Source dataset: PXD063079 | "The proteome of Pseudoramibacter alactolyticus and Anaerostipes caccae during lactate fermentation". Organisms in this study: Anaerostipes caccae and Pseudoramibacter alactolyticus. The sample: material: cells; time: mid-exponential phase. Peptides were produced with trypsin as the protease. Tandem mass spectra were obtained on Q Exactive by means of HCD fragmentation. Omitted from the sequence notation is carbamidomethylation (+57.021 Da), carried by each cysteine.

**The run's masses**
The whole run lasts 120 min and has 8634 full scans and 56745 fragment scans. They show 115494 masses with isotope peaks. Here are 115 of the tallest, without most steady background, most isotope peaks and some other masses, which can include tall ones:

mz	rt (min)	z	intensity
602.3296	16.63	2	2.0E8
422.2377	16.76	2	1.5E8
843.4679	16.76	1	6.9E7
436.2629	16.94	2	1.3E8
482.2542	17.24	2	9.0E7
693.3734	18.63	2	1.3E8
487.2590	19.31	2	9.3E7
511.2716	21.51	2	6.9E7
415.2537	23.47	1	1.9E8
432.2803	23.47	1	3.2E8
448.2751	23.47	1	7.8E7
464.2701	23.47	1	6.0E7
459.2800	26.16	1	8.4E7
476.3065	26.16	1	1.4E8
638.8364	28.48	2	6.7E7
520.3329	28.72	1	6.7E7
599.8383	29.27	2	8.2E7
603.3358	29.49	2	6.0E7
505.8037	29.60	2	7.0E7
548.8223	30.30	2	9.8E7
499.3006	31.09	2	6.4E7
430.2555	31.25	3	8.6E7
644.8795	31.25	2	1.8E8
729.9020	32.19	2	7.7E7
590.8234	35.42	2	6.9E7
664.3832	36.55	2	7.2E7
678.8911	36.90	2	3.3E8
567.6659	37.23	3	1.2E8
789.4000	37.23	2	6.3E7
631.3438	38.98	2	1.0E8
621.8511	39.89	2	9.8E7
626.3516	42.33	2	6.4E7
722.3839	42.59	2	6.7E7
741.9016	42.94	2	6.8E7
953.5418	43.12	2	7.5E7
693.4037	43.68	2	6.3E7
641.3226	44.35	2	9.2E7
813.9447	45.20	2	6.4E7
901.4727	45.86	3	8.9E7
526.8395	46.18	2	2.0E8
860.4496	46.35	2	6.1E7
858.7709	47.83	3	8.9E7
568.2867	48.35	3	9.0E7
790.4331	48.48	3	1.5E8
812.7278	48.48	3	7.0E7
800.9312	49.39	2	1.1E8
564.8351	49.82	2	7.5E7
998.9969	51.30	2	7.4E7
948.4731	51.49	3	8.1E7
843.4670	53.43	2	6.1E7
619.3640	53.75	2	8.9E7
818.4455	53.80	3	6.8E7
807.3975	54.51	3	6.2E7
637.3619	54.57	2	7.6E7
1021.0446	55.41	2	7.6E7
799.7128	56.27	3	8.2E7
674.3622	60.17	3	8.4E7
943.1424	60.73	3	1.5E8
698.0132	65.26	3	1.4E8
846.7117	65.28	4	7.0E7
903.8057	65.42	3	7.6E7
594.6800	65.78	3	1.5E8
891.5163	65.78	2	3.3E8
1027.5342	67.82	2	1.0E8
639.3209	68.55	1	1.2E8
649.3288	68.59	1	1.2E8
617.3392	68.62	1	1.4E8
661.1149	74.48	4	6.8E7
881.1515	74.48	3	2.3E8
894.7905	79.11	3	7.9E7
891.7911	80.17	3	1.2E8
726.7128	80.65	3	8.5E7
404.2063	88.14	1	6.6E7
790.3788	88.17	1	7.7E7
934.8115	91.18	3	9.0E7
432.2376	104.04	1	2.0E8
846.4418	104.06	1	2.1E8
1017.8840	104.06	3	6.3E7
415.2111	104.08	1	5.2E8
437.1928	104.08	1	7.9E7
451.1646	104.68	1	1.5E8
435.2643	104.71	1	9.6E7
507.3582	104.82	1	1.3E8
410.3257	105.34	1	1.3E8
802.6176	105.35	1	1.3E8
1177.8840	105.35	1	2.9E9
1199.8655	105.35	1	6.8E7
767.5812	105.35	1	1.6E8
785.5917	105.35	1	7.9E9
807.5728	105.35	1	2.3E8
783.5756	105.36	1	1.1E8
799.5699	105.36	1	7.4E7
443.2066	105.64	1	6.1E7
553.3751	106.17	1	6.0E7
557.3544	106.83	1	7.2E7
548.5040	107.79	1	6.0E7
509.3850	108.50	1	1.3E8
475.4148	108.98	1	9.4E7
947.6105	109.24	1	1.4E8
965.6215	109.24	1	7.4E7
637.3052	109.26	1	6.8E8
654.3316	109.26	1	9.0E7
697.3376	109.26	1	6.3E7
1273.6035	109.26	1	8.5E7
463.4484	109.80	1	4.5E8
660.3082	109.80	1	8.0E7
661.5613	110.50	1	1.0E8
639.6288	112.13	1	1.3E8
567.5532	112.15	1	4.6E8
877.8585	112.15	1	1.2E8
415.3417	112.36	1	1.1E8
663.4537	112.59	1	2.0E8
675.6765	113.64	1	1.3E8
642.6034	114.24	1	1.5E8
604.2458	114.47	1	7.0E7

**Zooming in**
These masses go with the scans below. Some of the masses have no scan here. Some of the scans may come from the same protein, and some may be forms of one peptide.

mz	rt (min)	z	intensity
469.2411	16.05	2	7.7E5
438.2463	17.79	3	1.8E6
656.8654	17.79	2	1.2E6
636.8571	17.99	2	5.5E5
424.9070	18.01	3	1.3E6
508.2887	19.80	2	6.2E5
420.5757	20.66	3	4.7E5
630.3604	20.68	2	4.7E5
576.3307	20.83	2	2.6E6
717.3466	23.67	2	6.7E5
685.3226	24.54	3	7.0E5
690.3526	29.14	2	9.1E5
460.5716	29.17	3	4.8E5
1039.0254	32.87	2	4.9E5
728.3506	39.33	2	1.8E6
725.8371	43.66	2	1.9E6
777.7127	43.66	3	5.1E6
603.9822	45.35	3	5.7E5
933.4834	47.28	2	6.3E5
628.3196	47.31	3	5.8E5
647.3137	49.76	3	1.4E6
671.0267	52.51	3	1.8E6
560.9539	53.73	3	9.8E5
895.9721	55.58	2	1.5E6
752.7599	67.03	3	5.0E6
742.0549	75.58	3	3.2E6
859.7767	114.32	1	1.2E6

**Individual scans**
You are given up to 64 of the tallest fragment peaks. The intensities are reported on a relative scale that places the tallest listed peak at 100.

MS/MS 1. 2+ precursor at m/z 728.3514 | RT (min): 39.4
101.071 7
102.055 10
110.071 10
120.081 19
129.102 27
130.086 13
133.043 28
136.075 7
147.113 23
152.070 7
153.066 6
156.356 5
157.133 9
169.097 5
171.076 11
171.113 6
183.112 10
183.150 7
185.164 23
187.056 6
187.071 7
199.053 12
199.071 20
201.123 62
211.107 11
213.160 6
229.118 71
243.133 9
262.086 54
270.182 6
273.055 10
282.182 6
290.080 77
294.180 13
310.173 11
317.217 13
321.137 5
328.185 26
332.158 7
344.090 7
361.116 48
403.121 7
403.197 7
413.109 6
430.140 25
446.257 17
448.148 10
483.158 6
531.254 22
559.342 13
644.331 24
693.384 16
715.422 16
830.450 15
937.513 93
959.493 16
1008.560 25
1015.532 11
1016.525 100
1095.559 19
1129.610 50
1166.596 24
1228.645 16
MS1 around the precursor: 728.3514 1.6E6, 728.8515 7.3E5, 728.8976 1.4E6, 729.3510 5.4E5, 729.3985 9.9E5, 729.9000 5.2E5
Sequences that fit:
* CEASAPFSAQIFK (prob. 99%)
Protein: Elongation factor G (fusA, E6MJ20)
Fragment annotation:
m/z 101.071: immonium Q
m/z 102.055: immonium E
m/z 120.081: immonium F
m/z 129.102: y1-H2O
m/z 130.086: y1-NH3
m/z 133.043: a1
m/z 147.113: y1
m/z 262.086: a2
m/z 290.080: b2
m/z 294.180: y2
m/z 332.158: internal PFS
m/z 361.116: b3
m/z 403.197: internal SAPF
m/z 430.140: b4-H2O
m/z 448.148: b4
m/z 531.254: internal PFSAQ
m/z 937.513: y8

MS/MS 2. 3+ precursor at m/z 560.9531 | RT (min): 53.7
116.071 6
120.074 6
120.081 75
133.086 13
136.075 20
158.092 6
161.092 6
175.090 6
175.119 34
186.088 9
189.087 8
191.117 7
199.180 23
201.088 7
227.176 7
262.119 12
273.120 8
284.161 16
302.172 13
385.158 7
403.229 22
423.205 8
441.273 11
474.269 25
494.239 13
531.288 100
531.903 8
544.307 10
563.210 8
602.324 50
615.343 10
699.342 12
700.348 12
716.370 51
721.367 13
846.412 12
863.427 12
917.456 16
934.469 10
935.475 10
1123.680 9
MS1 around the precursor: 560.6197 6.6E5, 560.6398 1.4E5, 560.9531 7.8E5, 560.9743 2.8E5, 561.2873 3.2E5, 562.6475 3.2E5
Sequences that fit:
* TSLIEAMAFNAGAIDR with an M+1 precursor (prob. 99%)
Protein: Elongation factor G (fusA, E6MJ20)
Fragment annotation:
m/z 120.081: immonium F
m/z 158.092: y1-NH3
m/z 161.092: a2
m/z 175.119: y1
m/z 186.088: internal NA
m/z 189.087: b2
m/z 199.180: internal LI-CO
m/z 201.088: internal EA
m/z 227.176: internal LI
m/z 262.119: internal FN
m/z 273.120: y2-NH3
m/z 284.161: b3-H2O
m/z 302.172: b3
m/z 403.229: y3
m/z 474.269: y4
m/z 531.288: y5
m/z 544.307: b5
m/z 602.324: y6
m/z 615.343: b6
m/z 699.342: y7-NH3
m/z 700.348: y7-NH3 13C
m/z 716.370: y7
m/z 846.412: y8-NH3
m/z 863.427: y8
m/z 917.456: y9-NH3
m/z 934.469: y9
m/z 935.475: y9 13C

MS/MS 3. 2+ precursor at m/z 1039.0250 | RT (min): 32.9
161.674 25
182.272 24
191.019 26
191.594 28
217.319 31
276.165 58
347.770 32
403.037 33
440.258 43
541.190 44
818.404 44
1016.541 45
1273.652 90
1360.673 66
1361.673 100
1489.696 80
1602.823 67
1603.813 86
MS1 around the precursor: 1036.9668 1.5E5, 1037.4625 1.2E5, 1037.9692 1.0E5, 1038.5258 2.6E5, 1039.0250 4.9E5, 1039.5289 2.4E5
Sequences that fit:
* VMSGVLESGAEVVNANKDTR with an M+1 precursor (prob. 90%)
Protein: Elongation factor G (fusA, E6MJ20)
Fragment annotation:
m/z 276.165: y2
m/z 818.404: y7
m/z 1016.541: y9
m/z 1273.652: y12
m/z 1360.673: y13
m/z 1361.673: y13 13C
m/z 1489.696: y14
m/z 1602.823: y15

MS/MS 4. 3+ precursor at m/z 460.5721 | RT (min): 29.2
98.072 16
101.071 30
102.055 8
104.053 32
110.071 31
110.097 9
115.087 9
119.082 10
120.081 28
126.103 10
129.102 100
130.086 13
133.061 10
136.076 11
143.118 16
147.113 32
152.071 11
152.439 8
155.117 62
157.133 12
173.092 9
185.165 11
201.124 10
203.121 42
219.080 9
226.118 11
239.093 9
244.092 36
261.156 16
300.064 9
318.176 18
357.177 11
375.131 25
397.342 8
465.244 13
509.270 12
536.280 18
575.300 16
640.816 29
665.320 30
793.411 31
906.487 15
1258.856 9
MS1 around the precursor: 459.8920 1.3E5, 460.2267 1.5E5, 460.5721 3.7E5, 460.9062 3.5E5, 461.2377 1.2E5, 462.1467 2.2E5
Sequences that fit:
* VMDQLKEAFGNK (prob. 99%)
Protein: Elongation factor G (fusA, E6MJ20)
Fragment annotation:
m/z 101.071: immonium Q
m/z 102.055: immonium E
m/z 104.053: immonium M
m/z 120.081: immonium F
m/z 129.102: y1-H2O
m/z 130.086: y1-NH3
m/z 147.113: y1
m/z 203.121: a2
m/z 244.092: internal DQ
m/z 261.156: y2
m/z 318.176: y3
m/z 357.177: internal DQL
m/z 375.131: internal MDQ
m/z 465.244: y4
m/z 509.270: y9-NH3^2
m/z 536.280: y5
m/z 575.300: y10^2
m/z 640.816: y11^2
m/z 665.320: y6
m/z 793.411: y7
m/z 906.487: y8

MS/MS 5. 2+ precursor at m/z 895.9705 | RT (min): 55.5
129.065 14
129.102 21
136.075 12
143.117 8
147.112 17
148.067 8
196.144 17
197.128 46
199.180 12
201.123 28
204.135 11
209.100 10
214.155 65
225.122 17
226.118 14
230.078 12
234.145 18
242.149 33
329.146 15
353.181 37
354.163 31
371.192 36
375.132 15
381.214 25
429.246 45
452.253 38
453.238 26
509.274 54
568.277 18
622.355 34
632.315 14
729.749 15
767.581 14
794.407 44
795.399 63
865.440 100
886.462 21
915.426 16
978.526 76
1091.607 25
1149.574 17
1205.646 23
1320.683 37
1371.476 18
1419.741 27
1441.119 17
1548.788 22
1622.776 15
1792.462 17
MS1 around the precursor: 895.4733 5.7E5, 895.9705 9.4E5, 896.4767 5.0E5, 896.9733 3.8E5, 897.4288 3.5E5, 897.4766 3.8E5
Sequences that fit:
* QIEVDNLIAGDIGAFSK with an M+1 precursor (prob. 99%)
Protein: Elongation factor G (fusA, E6MJ20)
Fragment annotation:
m/z 129.065: internal AG
m/z 129.102: y1-H2O
m/z 147.112: y1
m/z 214.155: a2
m/z 225.122: b2-NH3
m/z 230.078: internal DN
m/z 234.145: y2
m/z 242.149: b2
m/z 329.146: internal VDN
m/z 353.181: b3-H2O
m/z 354.163: b3-NH3
m/z 371.192: b3
m/z 381.214: y3
m/z 452.253: y4
m/z 453.238: b4-NH3
m/z 509.274: y5
m/z 622.355: y6
m/z 794.407: y8
m/z 795.399: b7-NH3
m/z 865.440: y9
m/z 886.462: p-H2O^2
m/z 978.526: y10
m/z 1091.607: y11
m/z 1205.646: y12
m/z 1320.683: y13
m/z 1419.741: y14
m/z 1548.788: y15

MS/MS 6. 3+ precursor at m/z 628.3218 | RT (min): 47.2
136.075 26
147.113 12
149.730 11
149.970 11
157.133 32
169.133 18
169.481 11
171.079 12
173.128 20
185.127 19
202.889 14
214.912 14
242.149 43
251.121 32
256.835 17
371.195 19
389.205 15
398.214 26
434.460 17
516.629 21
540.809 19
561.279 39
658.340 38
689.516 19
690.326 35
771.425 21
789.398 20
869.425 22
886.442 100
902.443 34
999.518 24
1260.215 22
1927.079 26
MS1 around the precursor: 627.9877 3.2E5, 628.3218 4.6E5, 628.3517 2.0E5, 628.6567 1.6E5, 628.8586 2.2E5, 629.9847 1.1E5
Sequences that fit:
* M(ox)FSISSTIIPVEYGGHK with an M+1 precursor (prob. 90%)
Protein: Elongation factor G (fusA, E6MJ20)
Fragment annotation:
m/z 136.075: immonium Y
m/z 147.113: y1
m/z 389.205: internal ISST
m/z 398.214: y4
m/z 561.279: y5
m/z 690.326: y6
m/z 789.398: y7
m/z 869.425: y8-NH3
m/z 886.442: y8
m/z 999.518: y9

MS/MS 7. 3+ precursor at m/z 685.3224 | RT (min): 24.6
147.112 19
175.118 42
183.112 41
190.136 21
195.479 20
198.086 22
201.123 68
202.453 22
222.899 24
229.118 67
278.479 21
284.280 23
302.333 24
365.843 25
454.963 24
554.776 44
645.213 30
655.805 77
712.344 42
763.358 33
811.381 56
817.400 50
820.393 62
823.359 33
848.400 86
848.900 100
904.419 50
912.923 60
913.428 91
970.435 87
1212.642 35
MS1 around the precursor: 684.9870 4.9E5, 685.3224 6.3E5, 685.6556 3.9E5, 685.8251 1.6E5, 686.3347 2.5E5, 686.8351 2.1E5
Sequences that fit:
* IDEGNTLSDFDEEEKRR with an M+1 precursor (prob. 90%)
Protein: Elongation factor G (fusA, E6MJ20)
Fragment annotation:
m/z 175.118: y1
m/z 201.123: a2
m/z 229.118: b2
m/z 554.776: y8^2
m/z 655.805: y10^2
m/z 712.344: y11^2
m/z 811.381: y13-NH3^2
m/z 848.400: y14^2
m/z 848.900: y14^2 13C
m/z 904.419: y15-NH3^2
m/z 912.923: y15^2
m/z 913.428: y15^2 13C
m/z 970.435: y16^2

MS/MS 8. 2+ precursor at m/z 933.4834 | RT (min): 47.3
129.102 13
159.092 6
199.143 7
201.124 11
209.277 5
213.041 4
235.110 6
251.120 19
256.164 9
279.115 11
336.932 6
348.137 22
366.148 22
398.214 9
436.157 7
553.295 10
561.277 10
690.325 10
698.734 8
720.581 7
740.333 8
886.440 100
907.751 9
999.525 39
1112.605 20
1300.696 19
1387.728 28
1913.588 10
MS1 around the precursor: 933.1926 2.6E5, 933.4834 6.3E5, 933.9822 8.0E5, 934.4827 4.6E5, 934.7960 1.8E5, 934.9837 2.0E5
Sequences that fit:
* MFSISSTIIPVEYGGHK (prob. 90%)
Protein: Elongation factor G (fusA, E6MJ20)
Fragment annotation:
m/z 129.102: y1-H2O
m/z 201.124: internal SI
m/z 251.120: a2
m/z 279.115: b2
m/z 348.137: b3-H2O
m/z 366.148: b3
m/z 398.214: y4
m/z 561.277: y5
m/z 690.325: y6
m/z 886.440: y8
m/z 999.525: y9
m/z 1112.605: y10
m/z 1300.696: y12
m/z 1387.728: y13

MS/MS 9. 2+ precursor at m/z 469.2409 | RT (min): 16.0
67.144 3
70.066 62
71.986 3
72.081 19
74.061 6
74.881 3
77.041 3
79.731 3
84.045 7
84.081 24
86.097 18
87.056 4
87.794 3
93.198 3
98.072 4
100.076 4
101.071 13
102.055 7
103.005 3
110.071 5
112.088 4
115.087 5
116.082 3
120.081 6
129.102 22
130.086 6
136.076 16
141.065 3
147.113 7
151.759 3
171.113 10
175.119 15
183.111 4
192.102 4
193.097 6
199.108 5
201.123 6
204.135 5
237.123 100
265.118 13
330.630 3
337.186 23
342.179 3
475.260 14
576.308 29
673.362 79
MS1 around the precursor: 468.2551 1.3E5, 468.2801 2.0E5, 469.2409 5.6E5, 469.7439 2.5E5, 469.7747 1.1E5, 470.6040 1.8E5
Sequences that fit:
* TYPTSNVR (prob. 95%)
Protein: Elongation factor G (fusA, E6MJ20)
Fragment annotation:
m/z 70.066: immonium P
m/z 72.081: immonium V
m/z 74.061: a1
m/z 87.056: immonium N
m/z 112.088: immonium R-NH3
m/z 136.076: immonium Y
m/z 171.113: internal PT-CO
m/z 175.119: y1
m/z 199.108: internal PT
m/z 237.123: a2
m/z 265.118: b2
m/z 337.186: y6^2
m/z 475.260: y4
m/z 576.308: y5
m/z 673.362: y6

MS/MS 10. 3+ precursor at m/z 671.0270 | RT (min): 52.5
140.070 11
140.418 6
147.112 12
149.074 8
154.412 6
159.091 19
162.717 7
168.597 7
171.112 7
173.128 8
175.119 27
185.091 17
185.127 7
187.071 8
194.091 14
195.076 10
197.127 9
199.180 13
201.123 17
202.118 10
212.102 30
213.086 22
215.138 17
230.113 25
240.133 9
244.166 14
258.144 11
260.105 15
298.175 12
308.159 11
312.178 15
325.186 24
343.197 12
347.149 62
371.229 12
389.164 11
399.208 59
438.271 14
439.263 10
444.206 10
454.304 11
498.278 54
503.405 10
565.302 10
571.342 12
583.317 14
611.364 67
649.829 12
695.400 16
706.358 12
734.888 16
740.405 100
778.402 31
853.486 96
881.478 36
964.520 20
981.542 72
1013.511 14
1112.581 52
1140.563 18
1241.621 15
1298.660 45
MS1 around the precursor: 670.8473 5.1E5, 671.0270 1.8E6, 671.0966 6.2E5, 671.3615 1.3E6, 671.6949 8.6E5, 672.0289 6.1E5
Sequences that fit:
* QTIISGLGEMQLEIVSHR (prob. 99%)
Protein: Elongation factor G (fusA, E6MJ20)
Fragment annotation:
m/z 171.112: internal GL
m/z 173.128: internal IS-CO
m/z 175.119: y1
m/z 187.071: internal GE
m/z 197.127: internal TI-H2O
m/z 201.123: internal IS
m/z 202.118: a2
m/z 212.102: b2-H2O
m/z 213.086: b2-NH3
m/z 215.138: internal TI
m/z 230.113: b2
m/z 240.133: internal ISG-H2O
m/z 258.144: internal ISG
m/z 260.105: internal MQ
m/z 312.178: y2
m/z 325.186: b3-H2O
m/z 343.197: b3
m/z 371.229: internal IISG
m/z 399.208: y3
m/z 438.271: b4-H2O
m/z 439.263: b4-NH3
m/z 498.278: y4
m/z 583.317: b6-NH3
m/z 611.364: y5
m/z 649.829: y11^2
m/z 695.400: b7-H2O
m/z 706.358: y12^2
m/z 734.888: y13^2
m/z 740.405: y6
m/z 778.402: y14^2
m/z 853.486: y7
m/z 881.478: b9-H2O
m/z 964.520: y8-NH3
m/z 981.542: y8
m/z 1013.511: b10-NH3
m/z 1112.581: y9
m/z 1140.563: b11-H2O
m/z 1241.621: y10
m/z 1298.660: y11

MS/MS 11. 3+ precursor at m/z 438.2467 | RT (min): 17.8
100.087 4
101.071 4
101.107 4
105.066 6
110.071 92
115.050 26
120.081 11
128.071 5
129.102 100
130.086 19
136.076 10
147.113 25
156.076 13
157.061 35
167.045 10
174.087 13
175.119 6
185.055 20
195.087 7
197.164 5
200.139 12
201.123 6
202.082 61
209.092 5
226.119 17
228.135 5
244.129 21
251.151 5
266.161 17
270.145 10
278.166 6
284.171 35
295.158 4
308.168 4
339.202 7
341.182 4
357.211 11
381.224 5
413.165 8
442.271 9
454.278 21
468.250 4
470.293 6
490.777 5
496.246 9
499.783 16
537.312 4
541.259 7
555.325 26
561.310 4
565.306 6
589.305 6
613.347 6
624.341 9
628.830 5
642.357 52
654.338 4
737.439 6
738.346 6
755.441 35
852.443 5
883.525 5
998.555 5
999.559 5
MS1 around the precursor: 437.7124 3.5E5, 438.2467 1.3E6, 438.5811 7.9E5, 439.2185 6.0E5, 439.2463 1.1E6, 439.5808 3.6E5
Sequences that fit:
* SNIDKLSTGLHK (prob. 99%)
Protein: Elongation factor G (fusA, E6MJ20)
Fragment annotation:
m/z 101.107: immonium K
m/z 110.071: immonium H
m/z 129.102: y1-H2O
m/z 130.086: y1-NH3
m/z 147.113: y1
m/z 174.087: a2
m/z 185.055: b2-NH3
m/z 200.139: internal NI-CO
m/z 201.123: internal LS
m/z 202.082: b2
m/z 228.135: internal NI
m/z 244.129: internal DK
m/z 251.151: internal LH
m/z 266.161: y2-H2O
m/z 278.166: y5^2
m/z 284.171: y2
m/z 357.211: internal IDK
m/z 413.165: b4-NH3
m/z 442.271: y8^2
m/z 454.278: y4
m/z 470.293: internal IDKL
m/z 490.777: y9-H2O^2
m/z 499.783: y9^2
m/z 537.312: y5-H2O
m/z 541.259: b5-NH3
m/z 555.325: y5
m/z 613.347: y11^2
m/z 624.341: y6-H2O
m/z 642.357: y6
m/z 654.338: b6-NH3
m/z 737.439: y7-H2O
m/z 755.441: y7
m/z 883.525: y8
m/z 998.555: y9
m/z 999.559: y9 13C

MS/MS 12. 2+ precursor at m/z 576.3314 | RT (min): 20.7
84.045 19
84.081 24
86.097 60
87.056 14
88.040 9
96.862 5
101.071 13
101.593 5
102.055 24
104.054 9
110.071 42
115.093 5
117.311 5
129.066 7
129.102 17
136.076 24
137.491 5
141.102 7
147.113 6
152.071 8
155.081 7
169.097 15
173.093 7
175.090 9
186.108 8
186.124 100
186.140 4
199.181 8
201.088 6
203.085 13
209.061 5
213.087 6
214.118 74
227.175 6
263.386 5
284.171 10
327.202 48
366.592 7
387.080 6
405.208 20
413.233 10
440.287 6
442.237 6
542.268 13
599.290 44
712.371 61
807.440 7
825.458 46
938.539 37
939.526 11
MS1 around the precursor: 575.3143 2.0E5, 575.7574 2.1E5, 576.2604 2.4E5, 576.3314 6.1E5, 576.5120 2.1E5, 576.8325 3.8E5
Sequences that fit:
* NVLLLGHGGSGK (prob. 99%)
Protein: Elongation factor G (fusA, E6MJ20)
Fragment annotation:
m/z 84.081: immonium K-NH3
m/z 86.097: immonium L/I
m/z 87.056: a1
m/z 110.071: immonium H
m/z 129.102: y1-H2O
m/z 147.113: y1
m/z 186.124: a2
m/z 199.181: internal LL-CO
m/z 214.118: b2
m/z 227.175: internal LL
m/z 327.202: b3
m/z 405.208: y5
m/z 413.233: y9^2
m/z 440.287: b4
m/z 542.268: y6
m/z 599.290: y7
m/z 712.371: y8
m/z 807.440: y9-H2O
m/z 825.458: y9
m/z 938.539: y10

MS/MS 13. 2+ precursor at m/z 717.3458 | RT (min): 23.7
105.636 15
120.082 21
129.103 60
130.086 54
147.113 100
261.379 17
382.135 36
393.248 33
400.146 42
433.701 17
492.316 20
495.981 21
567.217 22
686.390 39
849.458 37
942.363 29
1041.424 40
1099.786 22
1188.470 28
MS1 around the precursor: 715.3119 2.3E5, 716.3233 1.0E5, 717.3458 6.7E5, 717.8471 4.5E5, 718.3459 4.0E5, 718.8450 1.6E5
Sequences that fit:
* (pyro)-QSGGSGQYGHVFVK (prob. 90%)
Protein: Elongation factor G (fusA, E6MJ20)
Fragment annotation:
m/z 120.082: immonium F
m/z 129.103: y1-H2O
m/z 130.086: y1-NH3
m/z 147.113: y1
m/z 382.135: b5-H2O
m/z 393.248: y3
m/z 400.146: b5
m/z 492.316: y4
m/z 567.217: b7-H2O
m/z 686.390: y6
m/z 849.458: y7
m/z 942.363: b10
m/z 1041.424: b11

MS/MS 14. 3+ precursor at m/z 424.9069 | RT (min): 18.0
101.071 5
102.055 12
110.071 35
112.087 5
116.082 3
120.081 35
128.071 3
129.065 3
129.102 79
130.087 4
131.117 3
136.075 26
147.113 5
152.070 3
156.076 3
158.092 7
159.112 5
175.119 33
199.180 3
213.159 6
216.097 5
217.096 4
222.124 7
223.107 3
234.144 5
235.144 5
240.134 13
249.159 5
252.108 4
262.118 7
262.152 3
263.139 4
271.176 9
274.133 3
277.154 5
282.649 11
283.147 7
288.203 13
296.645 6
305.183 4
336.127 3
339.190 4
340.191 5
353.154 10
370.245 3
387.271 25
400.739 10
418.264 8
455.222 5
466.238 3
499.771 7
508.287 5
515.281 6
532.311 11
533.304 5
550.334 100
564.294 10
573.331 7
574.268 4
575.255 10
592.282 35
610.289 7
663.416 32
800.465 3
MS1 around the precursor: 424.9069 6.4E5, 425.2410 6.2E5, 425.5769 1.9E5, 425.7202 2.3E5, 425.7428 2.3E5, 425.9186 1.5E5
Sequences that fit:
* EKTNHIYVLR (prob. 99%)
Protein: Elongation factor G (fusA, E6MJ20)
Fragment annotation:
m/z 102.055: a1
m/z 110.071: immonium H
m/z 112.087: immonium R-NH3
m/z 136.075: immonium Y
m/z 158.092: y1-NH3
m/z 175.119: y1
m/z 213.159: internal VL
m/z 216.097: internal TN
m/z 235.144: internal YV-CO
m/z 240.134: b2-H2O
m/z 249.159: internal IY-CO
m/z 252.108: internal NH
m/z 263.139: internal YV
m/z 271.176: y2-NH3
m/z 277.154: internal IY
m/z 288.203: y2
m/z 296.645: b5-H2O^2
m/z 353.154: internal TNH
m/z 370.245: y3-NH3
m/z 387.271: y3
m/z 400.739: y6^2
m/z 455.222: b4-H2O
m/z 466.238: internal TNHI
m/z 499.771: y8-NH3^2
m/z 508.287: y8^2
m/z 533.304: y4-NH3
m/z 550.334: y4
m/z 592.282: b5-H2O
m/z 610.289: b5
m/z 663.416: y5

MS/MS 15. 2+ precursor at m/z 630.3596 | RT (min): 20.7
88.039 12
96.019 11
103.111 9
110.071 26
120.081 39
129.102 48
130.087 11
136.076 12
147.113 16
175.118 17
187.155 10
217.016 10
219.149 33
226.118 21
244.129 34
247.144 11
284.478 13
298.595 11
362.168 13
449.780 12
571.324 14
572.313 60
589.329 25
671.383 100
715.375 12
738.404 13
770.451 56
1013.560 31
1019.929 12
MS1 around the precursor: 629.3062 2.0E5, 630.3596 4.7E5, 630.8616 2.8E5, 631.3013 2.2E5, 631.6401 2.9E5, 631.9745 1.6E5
Sequences that fit:
* FVDKVVGGSVPR (prob. 99%)
Protein: Elongation factor G (fusA, E6MJ20)
Fragment annotation:
m/z 88.039: immonium D
m/z 120.081: immonium F
m/z 175.118: y1
m/z 219.149: a2
m/z 244.129: internal DK
m/z 247.144: b2
m/z 362.168: b3
m/z 449.780: y9^2
m/z 571.324: b5-H2O
m/z 572.313: y6
m/z 589.329: b5
m/z 671.383: y7
m/z 770.451: y8
m/z 1013.560: y10

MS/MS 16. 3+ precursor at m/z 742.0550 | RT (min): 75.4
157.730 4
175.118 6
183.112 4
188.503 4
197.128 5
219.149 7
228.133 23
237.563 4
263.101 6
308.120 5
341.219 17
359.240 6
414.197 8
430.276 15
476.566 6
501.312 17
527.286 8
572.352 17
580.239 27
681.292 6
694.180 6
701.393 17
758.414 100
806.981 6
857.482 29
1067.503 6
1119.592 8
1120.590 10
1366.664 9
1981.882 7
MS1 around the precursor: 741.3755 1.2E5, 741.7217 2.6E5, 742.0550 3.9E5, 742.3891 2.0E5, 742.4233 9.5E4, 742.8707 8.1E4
Sequences that fit:
* INLIDAPGYFDFVGEAAAALR with an M+1 precursor (prob. 99%)
Protein: Elongation factor G (fusA, E6MJ20)
Fragment annotation:
m/z 175.118: y1
m/z 228.133: b2
m/z 263.101: internal FD
m/z 341.219: b3
m/z 359.240: y3
m/z 430.276: y4
m/z 501.312: y5
m/z 572.352: y6
m/z 580.239: internal PGYFD
m/z 701.393: y7
m/z 758.414: y8
m/z 857.482: y9
m/z 1366.664: b12

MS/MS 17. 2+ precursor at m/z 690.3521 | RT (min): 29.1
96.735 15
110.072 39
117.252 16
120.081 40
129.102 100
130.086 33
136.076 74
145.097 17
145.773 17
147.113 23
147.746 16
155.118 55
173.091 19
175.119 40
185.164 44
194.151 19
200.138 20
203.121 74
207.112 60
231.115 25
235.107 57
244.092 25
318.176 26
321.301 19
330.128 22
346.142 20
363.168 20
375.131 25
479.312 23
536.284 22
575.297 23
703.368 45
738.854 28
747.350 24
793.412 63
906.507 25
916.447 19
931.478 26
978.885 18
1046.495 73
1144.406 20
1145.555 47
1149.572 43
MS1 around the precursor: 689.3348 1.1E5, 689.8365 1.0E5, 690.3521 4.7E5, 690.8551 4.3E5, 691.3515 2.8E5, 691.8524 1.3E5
The same neutral mass as scan 4, in a different charge state and at about the same time. The peaks in common include that scan's y1, y3, y5, y7, y8 and y10^2.
Sequences that fit:
* VMDQLKEAFGNK (prob. 99%)
Protein: Elongation factor G (fusA, E6MJ20)
Fragment annotation:
m/z 120.081: immonium F
m/z 129.102: y1-H2O
m/z 130.086: y1-NH3
m/z 147.113: y1
m/z 203.121: a2
m/z 231.115: b2
m/z 318.176: y3
m/z 346.142: b3
m/z 375.131: internal MDQ
m/z 536.284: y5
m/z 575.297: y10^2
m/z 793.412: y7
m/z 906.507: y8
m/z 1149.572: y10

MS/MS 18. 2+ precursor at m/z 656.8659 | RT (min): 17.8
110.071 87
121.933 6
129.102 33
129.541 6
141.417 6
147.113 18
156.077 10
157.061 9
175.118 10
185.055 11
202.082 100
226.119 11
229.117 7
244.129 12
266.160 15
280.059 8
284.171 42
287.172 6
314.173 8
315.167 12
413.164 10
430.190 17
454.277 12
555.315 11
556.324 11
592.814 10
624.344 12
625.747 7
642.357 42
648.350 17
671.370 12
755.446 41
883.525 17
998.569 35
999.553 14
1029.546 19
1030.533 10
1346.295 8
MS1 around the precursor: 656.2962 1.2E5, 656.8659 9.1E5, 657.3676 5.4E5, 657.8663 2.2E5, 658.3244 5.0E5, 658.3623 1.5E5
Same neutral mass as scan 11, at another charge and at about the same time. The peaks in common include that scan's y1, y2, y4, y5, y6, y7, y8 and y9.
Sequences that fit:
* SNIDKLSTGLHK (prob. 99%)
Protein: Elongation factor G (fusA, E6MJ20)
Fragment annotation:
m/z 110.071: immonium H
m/z 129.102: y1-H2O
m/z 147.113: y1
m/z 185.055: b2-NH3
m/z 202.082: b2
m/z 229.117: internal ID
m/z 244.129: internal DK
m/z 266.160: y2-H2O
m/z 284.171: y2
m/z 287.172: a3
m/z 315.167: b3
m/z 413.164: b4-NH3
m/z 430.190: b4
m/z 454.277: y4
m/z 555.315: y5
m/z 556.324: y10^2
m/z 624.344: y6-H2O
m/z 642.357: y6
m/z 648.350: p-NH3^2
m/z 671.370: b6
m/z 755.446: y7
m/z 883.525: y8
m/z 998.569: y9
m/z 1029.546: b10

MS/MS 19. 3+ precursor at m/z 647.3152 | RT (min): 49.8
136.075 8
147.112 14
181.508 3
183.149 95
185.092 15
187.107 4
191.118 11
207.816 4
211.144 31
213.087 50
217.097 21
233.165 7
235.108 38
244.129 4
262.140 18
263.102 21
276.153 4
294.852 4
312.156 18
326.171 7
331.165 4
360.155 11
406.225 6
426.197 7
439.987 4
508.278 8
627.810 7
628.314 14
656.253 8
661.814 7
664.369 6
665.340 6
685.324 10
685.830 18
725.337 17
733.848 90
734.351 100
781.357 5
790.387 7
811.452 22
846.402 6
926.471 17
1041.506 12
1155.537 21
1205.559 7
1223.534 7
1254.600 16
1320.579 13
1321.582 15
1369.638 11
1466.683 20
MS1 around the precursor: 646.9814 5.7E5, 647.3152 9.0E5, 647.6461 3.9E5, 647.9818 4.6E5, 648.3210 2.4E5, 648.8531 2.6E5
Sequences that fit:
* FDPLPDVNDDFRFVDK with an M+1 precursor (prob. 99%)
Protein: Elongation factor G (fusA, E6MJ20)
Fragment annotation:
m/z 147.112: y1
m/z 183.149: internal PL-CO
m/z 185.092: internal DP-CO
m/z 211.144: internal PL
m/z 213.087: internal DP
m/z 235.108: a2
m/z 244.129: y2-H2O
m/z 262.140: y2
m/z 263.102: b2
m/z 312.156: internal PDV
m/z 326.171: internal DPL
m/z 360.155: b3
m/z 406.225: y6^2
m/z 426.197: internal PDVN
m/z 508.278: y4
m/z 627.810: y10^2
m/z 628.314: y10^2 13C
m/z 656.253: internal PDVNDD
m/z 664.369: y5
m/z 685.324: b6
m/z 725.337: y12-NH3^2
m/z 733.848: y12^2
m/z 734.351: y12^2 13C
m/z 781.357: b13-NH3^2
m/z 790.387: y13^2
m/z 811.452: y6
m/z 926.471: y7
m/z 1041.506: y8
m/z 1155.537: y9
m/z 1254.600: y10
m/z 1369.638: y11
m/z 1466.683: y12

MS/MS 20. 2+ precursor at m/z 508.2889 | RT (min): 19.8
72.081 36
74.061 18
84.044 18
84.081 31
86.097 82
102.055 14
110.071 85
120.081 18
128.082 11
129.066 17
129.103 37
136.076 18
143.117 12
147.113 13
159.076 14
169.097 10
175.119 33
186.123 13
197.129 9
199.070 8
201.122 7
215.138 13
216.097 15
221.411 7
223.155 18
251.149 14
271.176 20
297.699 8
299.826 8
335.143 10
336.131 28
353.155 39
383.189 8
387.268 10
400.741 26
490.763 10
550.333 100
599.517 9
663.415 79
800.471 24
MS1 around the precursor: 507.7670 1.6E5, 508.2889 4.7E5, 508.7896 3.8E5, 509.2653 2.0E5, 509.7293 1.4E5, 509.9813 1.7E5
Against scan 14, this peptide measures about 257.14 Da lighter. Shared peaks include scan 14's y1, y3, y4, y5 and y6^2. Shifted by that mass: that scan's b5 to 353.155 (b3 here).
Sequences that fit:
* TNHIYVLR (prob. 99%)
Protein: Elongation factor G (fusA, E6MJ20)
Fragment annotation:
m/z 72.081: immonium V
m/z 74.061: a1
m/z 86.097: immonium L/I
m/z 110.071: immonium H
m/z 136.076: immonium Y
m/z 175.119: y1
m/z 199.070: b2-NH3
m/z 216.097: b2
m/z 223.155: internal HI-CO
m/z 251.149: internal HI
m/z 271.176: y2-NH3
m/z 335.143: b3-H2O
m/z 336.131: b3-NH3
m/z 353.155: b3
m/z 387.268: y3
m/z 400.741: y6^2
m/z 550.333: y4
m/z 663.415: y5
m/z 800.471: y6

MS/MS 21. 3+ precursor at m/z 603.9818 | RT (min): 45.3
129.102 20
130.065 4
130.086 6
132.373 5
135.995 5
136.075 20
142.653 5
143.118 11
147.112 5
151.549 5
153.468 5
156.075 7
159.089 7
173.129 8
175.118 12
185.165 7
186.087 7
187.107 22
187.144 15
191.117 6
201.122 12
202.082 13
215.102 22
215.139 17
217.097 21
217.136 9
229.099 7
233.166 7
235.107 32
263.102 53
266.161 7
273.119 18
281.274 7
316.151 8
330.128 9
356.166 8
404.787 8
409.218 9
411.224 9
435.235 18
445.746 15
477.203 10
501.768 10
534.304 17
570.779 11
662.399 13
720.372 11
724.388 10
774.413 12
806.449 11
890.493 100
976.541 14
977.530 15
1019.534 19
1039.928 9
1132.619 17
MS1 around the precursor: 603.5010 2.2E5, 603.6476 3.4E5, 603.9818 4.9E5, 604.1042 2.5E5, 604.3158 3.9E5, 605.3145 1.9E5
Sequences that fit:
* FDVDVTLEPMKVPYR with an M+1 precursor (prob. 99%)
Protein: Elongation factor G (fusA, E6MJ20)
Fragment annotation:
m/z 136.075: immonium Y
m/z 173.129: internal VT-CO
m/z 175.118: y1
m/z 187.107: internal DV-CO
m/z 187.144: internal TL-CO
m/z 201.122: internal VT
m/z 215.102: internal DV
m/z 215.139: internal TL
m/z 229.099: internal PM
m/z 235.107: a2
m/z 263.102: b2
m/z 316.151: internal DVT
m/z 330.128: internal DVD
m/z 435.235: y3
m/z 445.746: y7^2
m/z 477.203: b4
m/z 534.304: y4
m/z 662.399: y5
m/z 724.388: y12^2
m/z 890.493: y7
m/z 1019.534: y8
m/z 1132.619: y9

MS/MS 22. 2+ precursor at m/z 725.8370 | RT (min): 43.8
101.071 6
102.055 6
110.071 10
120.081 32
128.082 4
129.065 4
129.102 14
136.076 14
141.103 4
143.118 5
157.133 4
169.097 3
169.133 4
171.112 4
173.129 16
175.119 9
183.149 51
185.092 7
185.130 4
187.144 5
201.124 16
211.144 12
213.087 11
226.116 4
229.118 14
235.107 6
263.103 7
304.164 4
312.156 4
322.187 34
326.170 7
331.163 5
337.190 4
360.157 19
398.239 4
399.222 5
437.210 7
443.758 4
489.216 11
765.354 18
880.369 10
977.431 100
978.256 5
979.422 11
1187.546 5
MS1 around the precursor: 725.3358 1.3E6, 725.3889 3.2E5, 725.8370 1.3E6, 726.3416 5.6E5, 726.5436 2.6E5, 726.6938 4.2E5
Sequences that fit:
* FDPLPDVNDDFR with an M+1 precursor (prob. 99%)
Protein: Elongation factor G (fusA, E6MJ20)
Fragment annotation:
m/z 120.081: immonium F
m/z 175.119: y1
m/z 183.149: internal PL-CO
m/z 185.092: internal DP-CO
m/z 211.144: internal PL
m/z 213.087: internal DP
m/z 235.107: a2
m/z 263.103: b2
m/z 312.156: internal PDV
m/z 322.187: y2
m/z 326.170: internal DPL
m/z 360.157: b3
m/z 437.210: y3
m/z 489.216: y8^2
m/z 765.354: y6
m/z 880.369: y7
m/z 977.431: y8
m/z 1187.546: y10

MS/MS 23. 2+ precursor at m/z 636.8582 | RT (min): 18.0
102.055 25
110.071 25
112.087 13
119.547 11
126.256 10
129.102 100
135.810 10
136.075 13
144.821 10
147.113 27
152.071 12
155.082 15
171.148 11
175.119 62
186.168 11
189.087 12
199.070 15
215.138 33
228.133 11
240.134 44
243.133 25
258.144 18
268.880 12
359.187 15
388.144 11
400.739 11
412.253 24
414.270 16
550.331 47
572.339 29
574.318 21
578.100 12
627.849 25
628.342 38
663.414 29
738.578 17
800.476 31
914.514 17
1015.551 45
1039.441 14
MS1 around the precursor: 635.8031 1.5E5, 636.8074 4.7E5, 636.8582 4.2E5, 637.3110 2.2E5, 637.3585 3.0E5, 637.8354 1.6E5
Same neutral mass as scan 14, at another charge and at about the same time. The peaks in common include that scan's y1, y4, y5 and y6^2.
Sequences that fit:
* EKTNHIYVLR (prob. 99%)
Protein: Elongation factor G (fusA, E6MJ20)
Fragment annotation:
m/z 102.055: a1
m/z 110.071: immonium H
m/z 112.087: immonium R-NH3
m/z 136.075: immonium Y
m/z 175.119: y1
m/z 240.134: b2-H2O
m/z 258.144: b2
m/z 359.187: b3
m/z 400.739: y6^2
m/z 550.331: y4
m/z 572.339: y9^2
m/z 627.849: p-H2O^2
m/z 628.342: p-NH3^2
m/z 663.414: y5
m/z 800.476: y6
m/z 914.514: y7
m/z 1015.551: y8

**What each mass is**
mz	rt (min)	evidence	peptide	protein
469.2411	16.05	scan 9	TYPTSNVR	fusA
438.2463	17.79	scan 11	SNIDKLSTGLHK	fusA
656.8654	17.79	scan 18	SNIDKLSTGLHK	fusA
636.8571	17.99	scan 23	EKTNHIYVLR	fusA
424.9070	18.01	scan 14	EKTNHIYVLR	fusA
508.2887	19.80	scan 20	TNHIYVLR	fusA
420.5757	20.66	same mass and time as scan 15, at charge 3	FVDKVVGGSVPR	fusA
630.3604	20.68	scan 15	FVDKVVGGSVPR	fusA
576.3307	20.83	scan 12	NVLLLGHGGSGK	fusA
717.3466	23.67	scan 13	(pyro)-QSGGSGQYGHVFVK	fusA
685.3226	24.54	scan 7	IDEGNTLSDFDEEEKRR with an M+1 precursor	fusA
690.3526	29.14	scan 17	VMDQLKEAFGNK	fusA
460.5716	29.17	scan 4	VMDQLKEAFGNK	fusA
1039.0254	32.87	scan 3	VMSGVLESGAEVVNANKDTR with an M+1 precursor	fusA
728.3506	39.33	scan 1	CEASAPFSAQIFK	fusA
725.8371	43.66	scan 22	FDPLPDVNDDFR with an M+1 precursor	fusA
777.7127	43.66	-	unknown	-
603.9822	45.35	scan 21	FDVDVTLEPMKVPYR with an M+1 precursor	fusA
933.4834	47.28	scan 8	MFSISSTIIPVEYGGHK	fusA
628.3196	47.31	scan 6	M(ox)FSISSTIIPVEYGGHK with an M+1 precursor	fusA
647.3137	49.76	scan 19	FDPLPDVNDDFRFVDK with an M+1 precursor	fusA
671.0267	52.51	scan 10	QTIISGLGEMQLEIVSHR	fusA
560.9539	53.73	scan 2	TSLIEAMAFNAGAIDR with an M+1 precursor	fusA
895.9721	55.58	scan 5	QIEVDNLIAGDIGAFSK with an M+1 precursor	fusA
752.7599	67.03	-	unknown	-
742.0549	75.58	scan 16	INLIDAPGYFDFVGEAAAALR with an M+1 precursor	fusA
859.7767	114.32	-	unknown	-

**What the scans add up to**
- Scans 1, 2, 3, 4, 5, 6, 7, 8, 9, 10, 11, 12, 13, 14, 15, 16, 17, 18, 19, 20, 21, 22 and 23: 19 peptides of Elongation factor G (fusA, E6MJ20). These scans cover residues 3-38, 42-96, 146-157, 298-310, 325-354, 358-374, 413-424, 442-459, 464-478 and 494-531 of its 704 residues.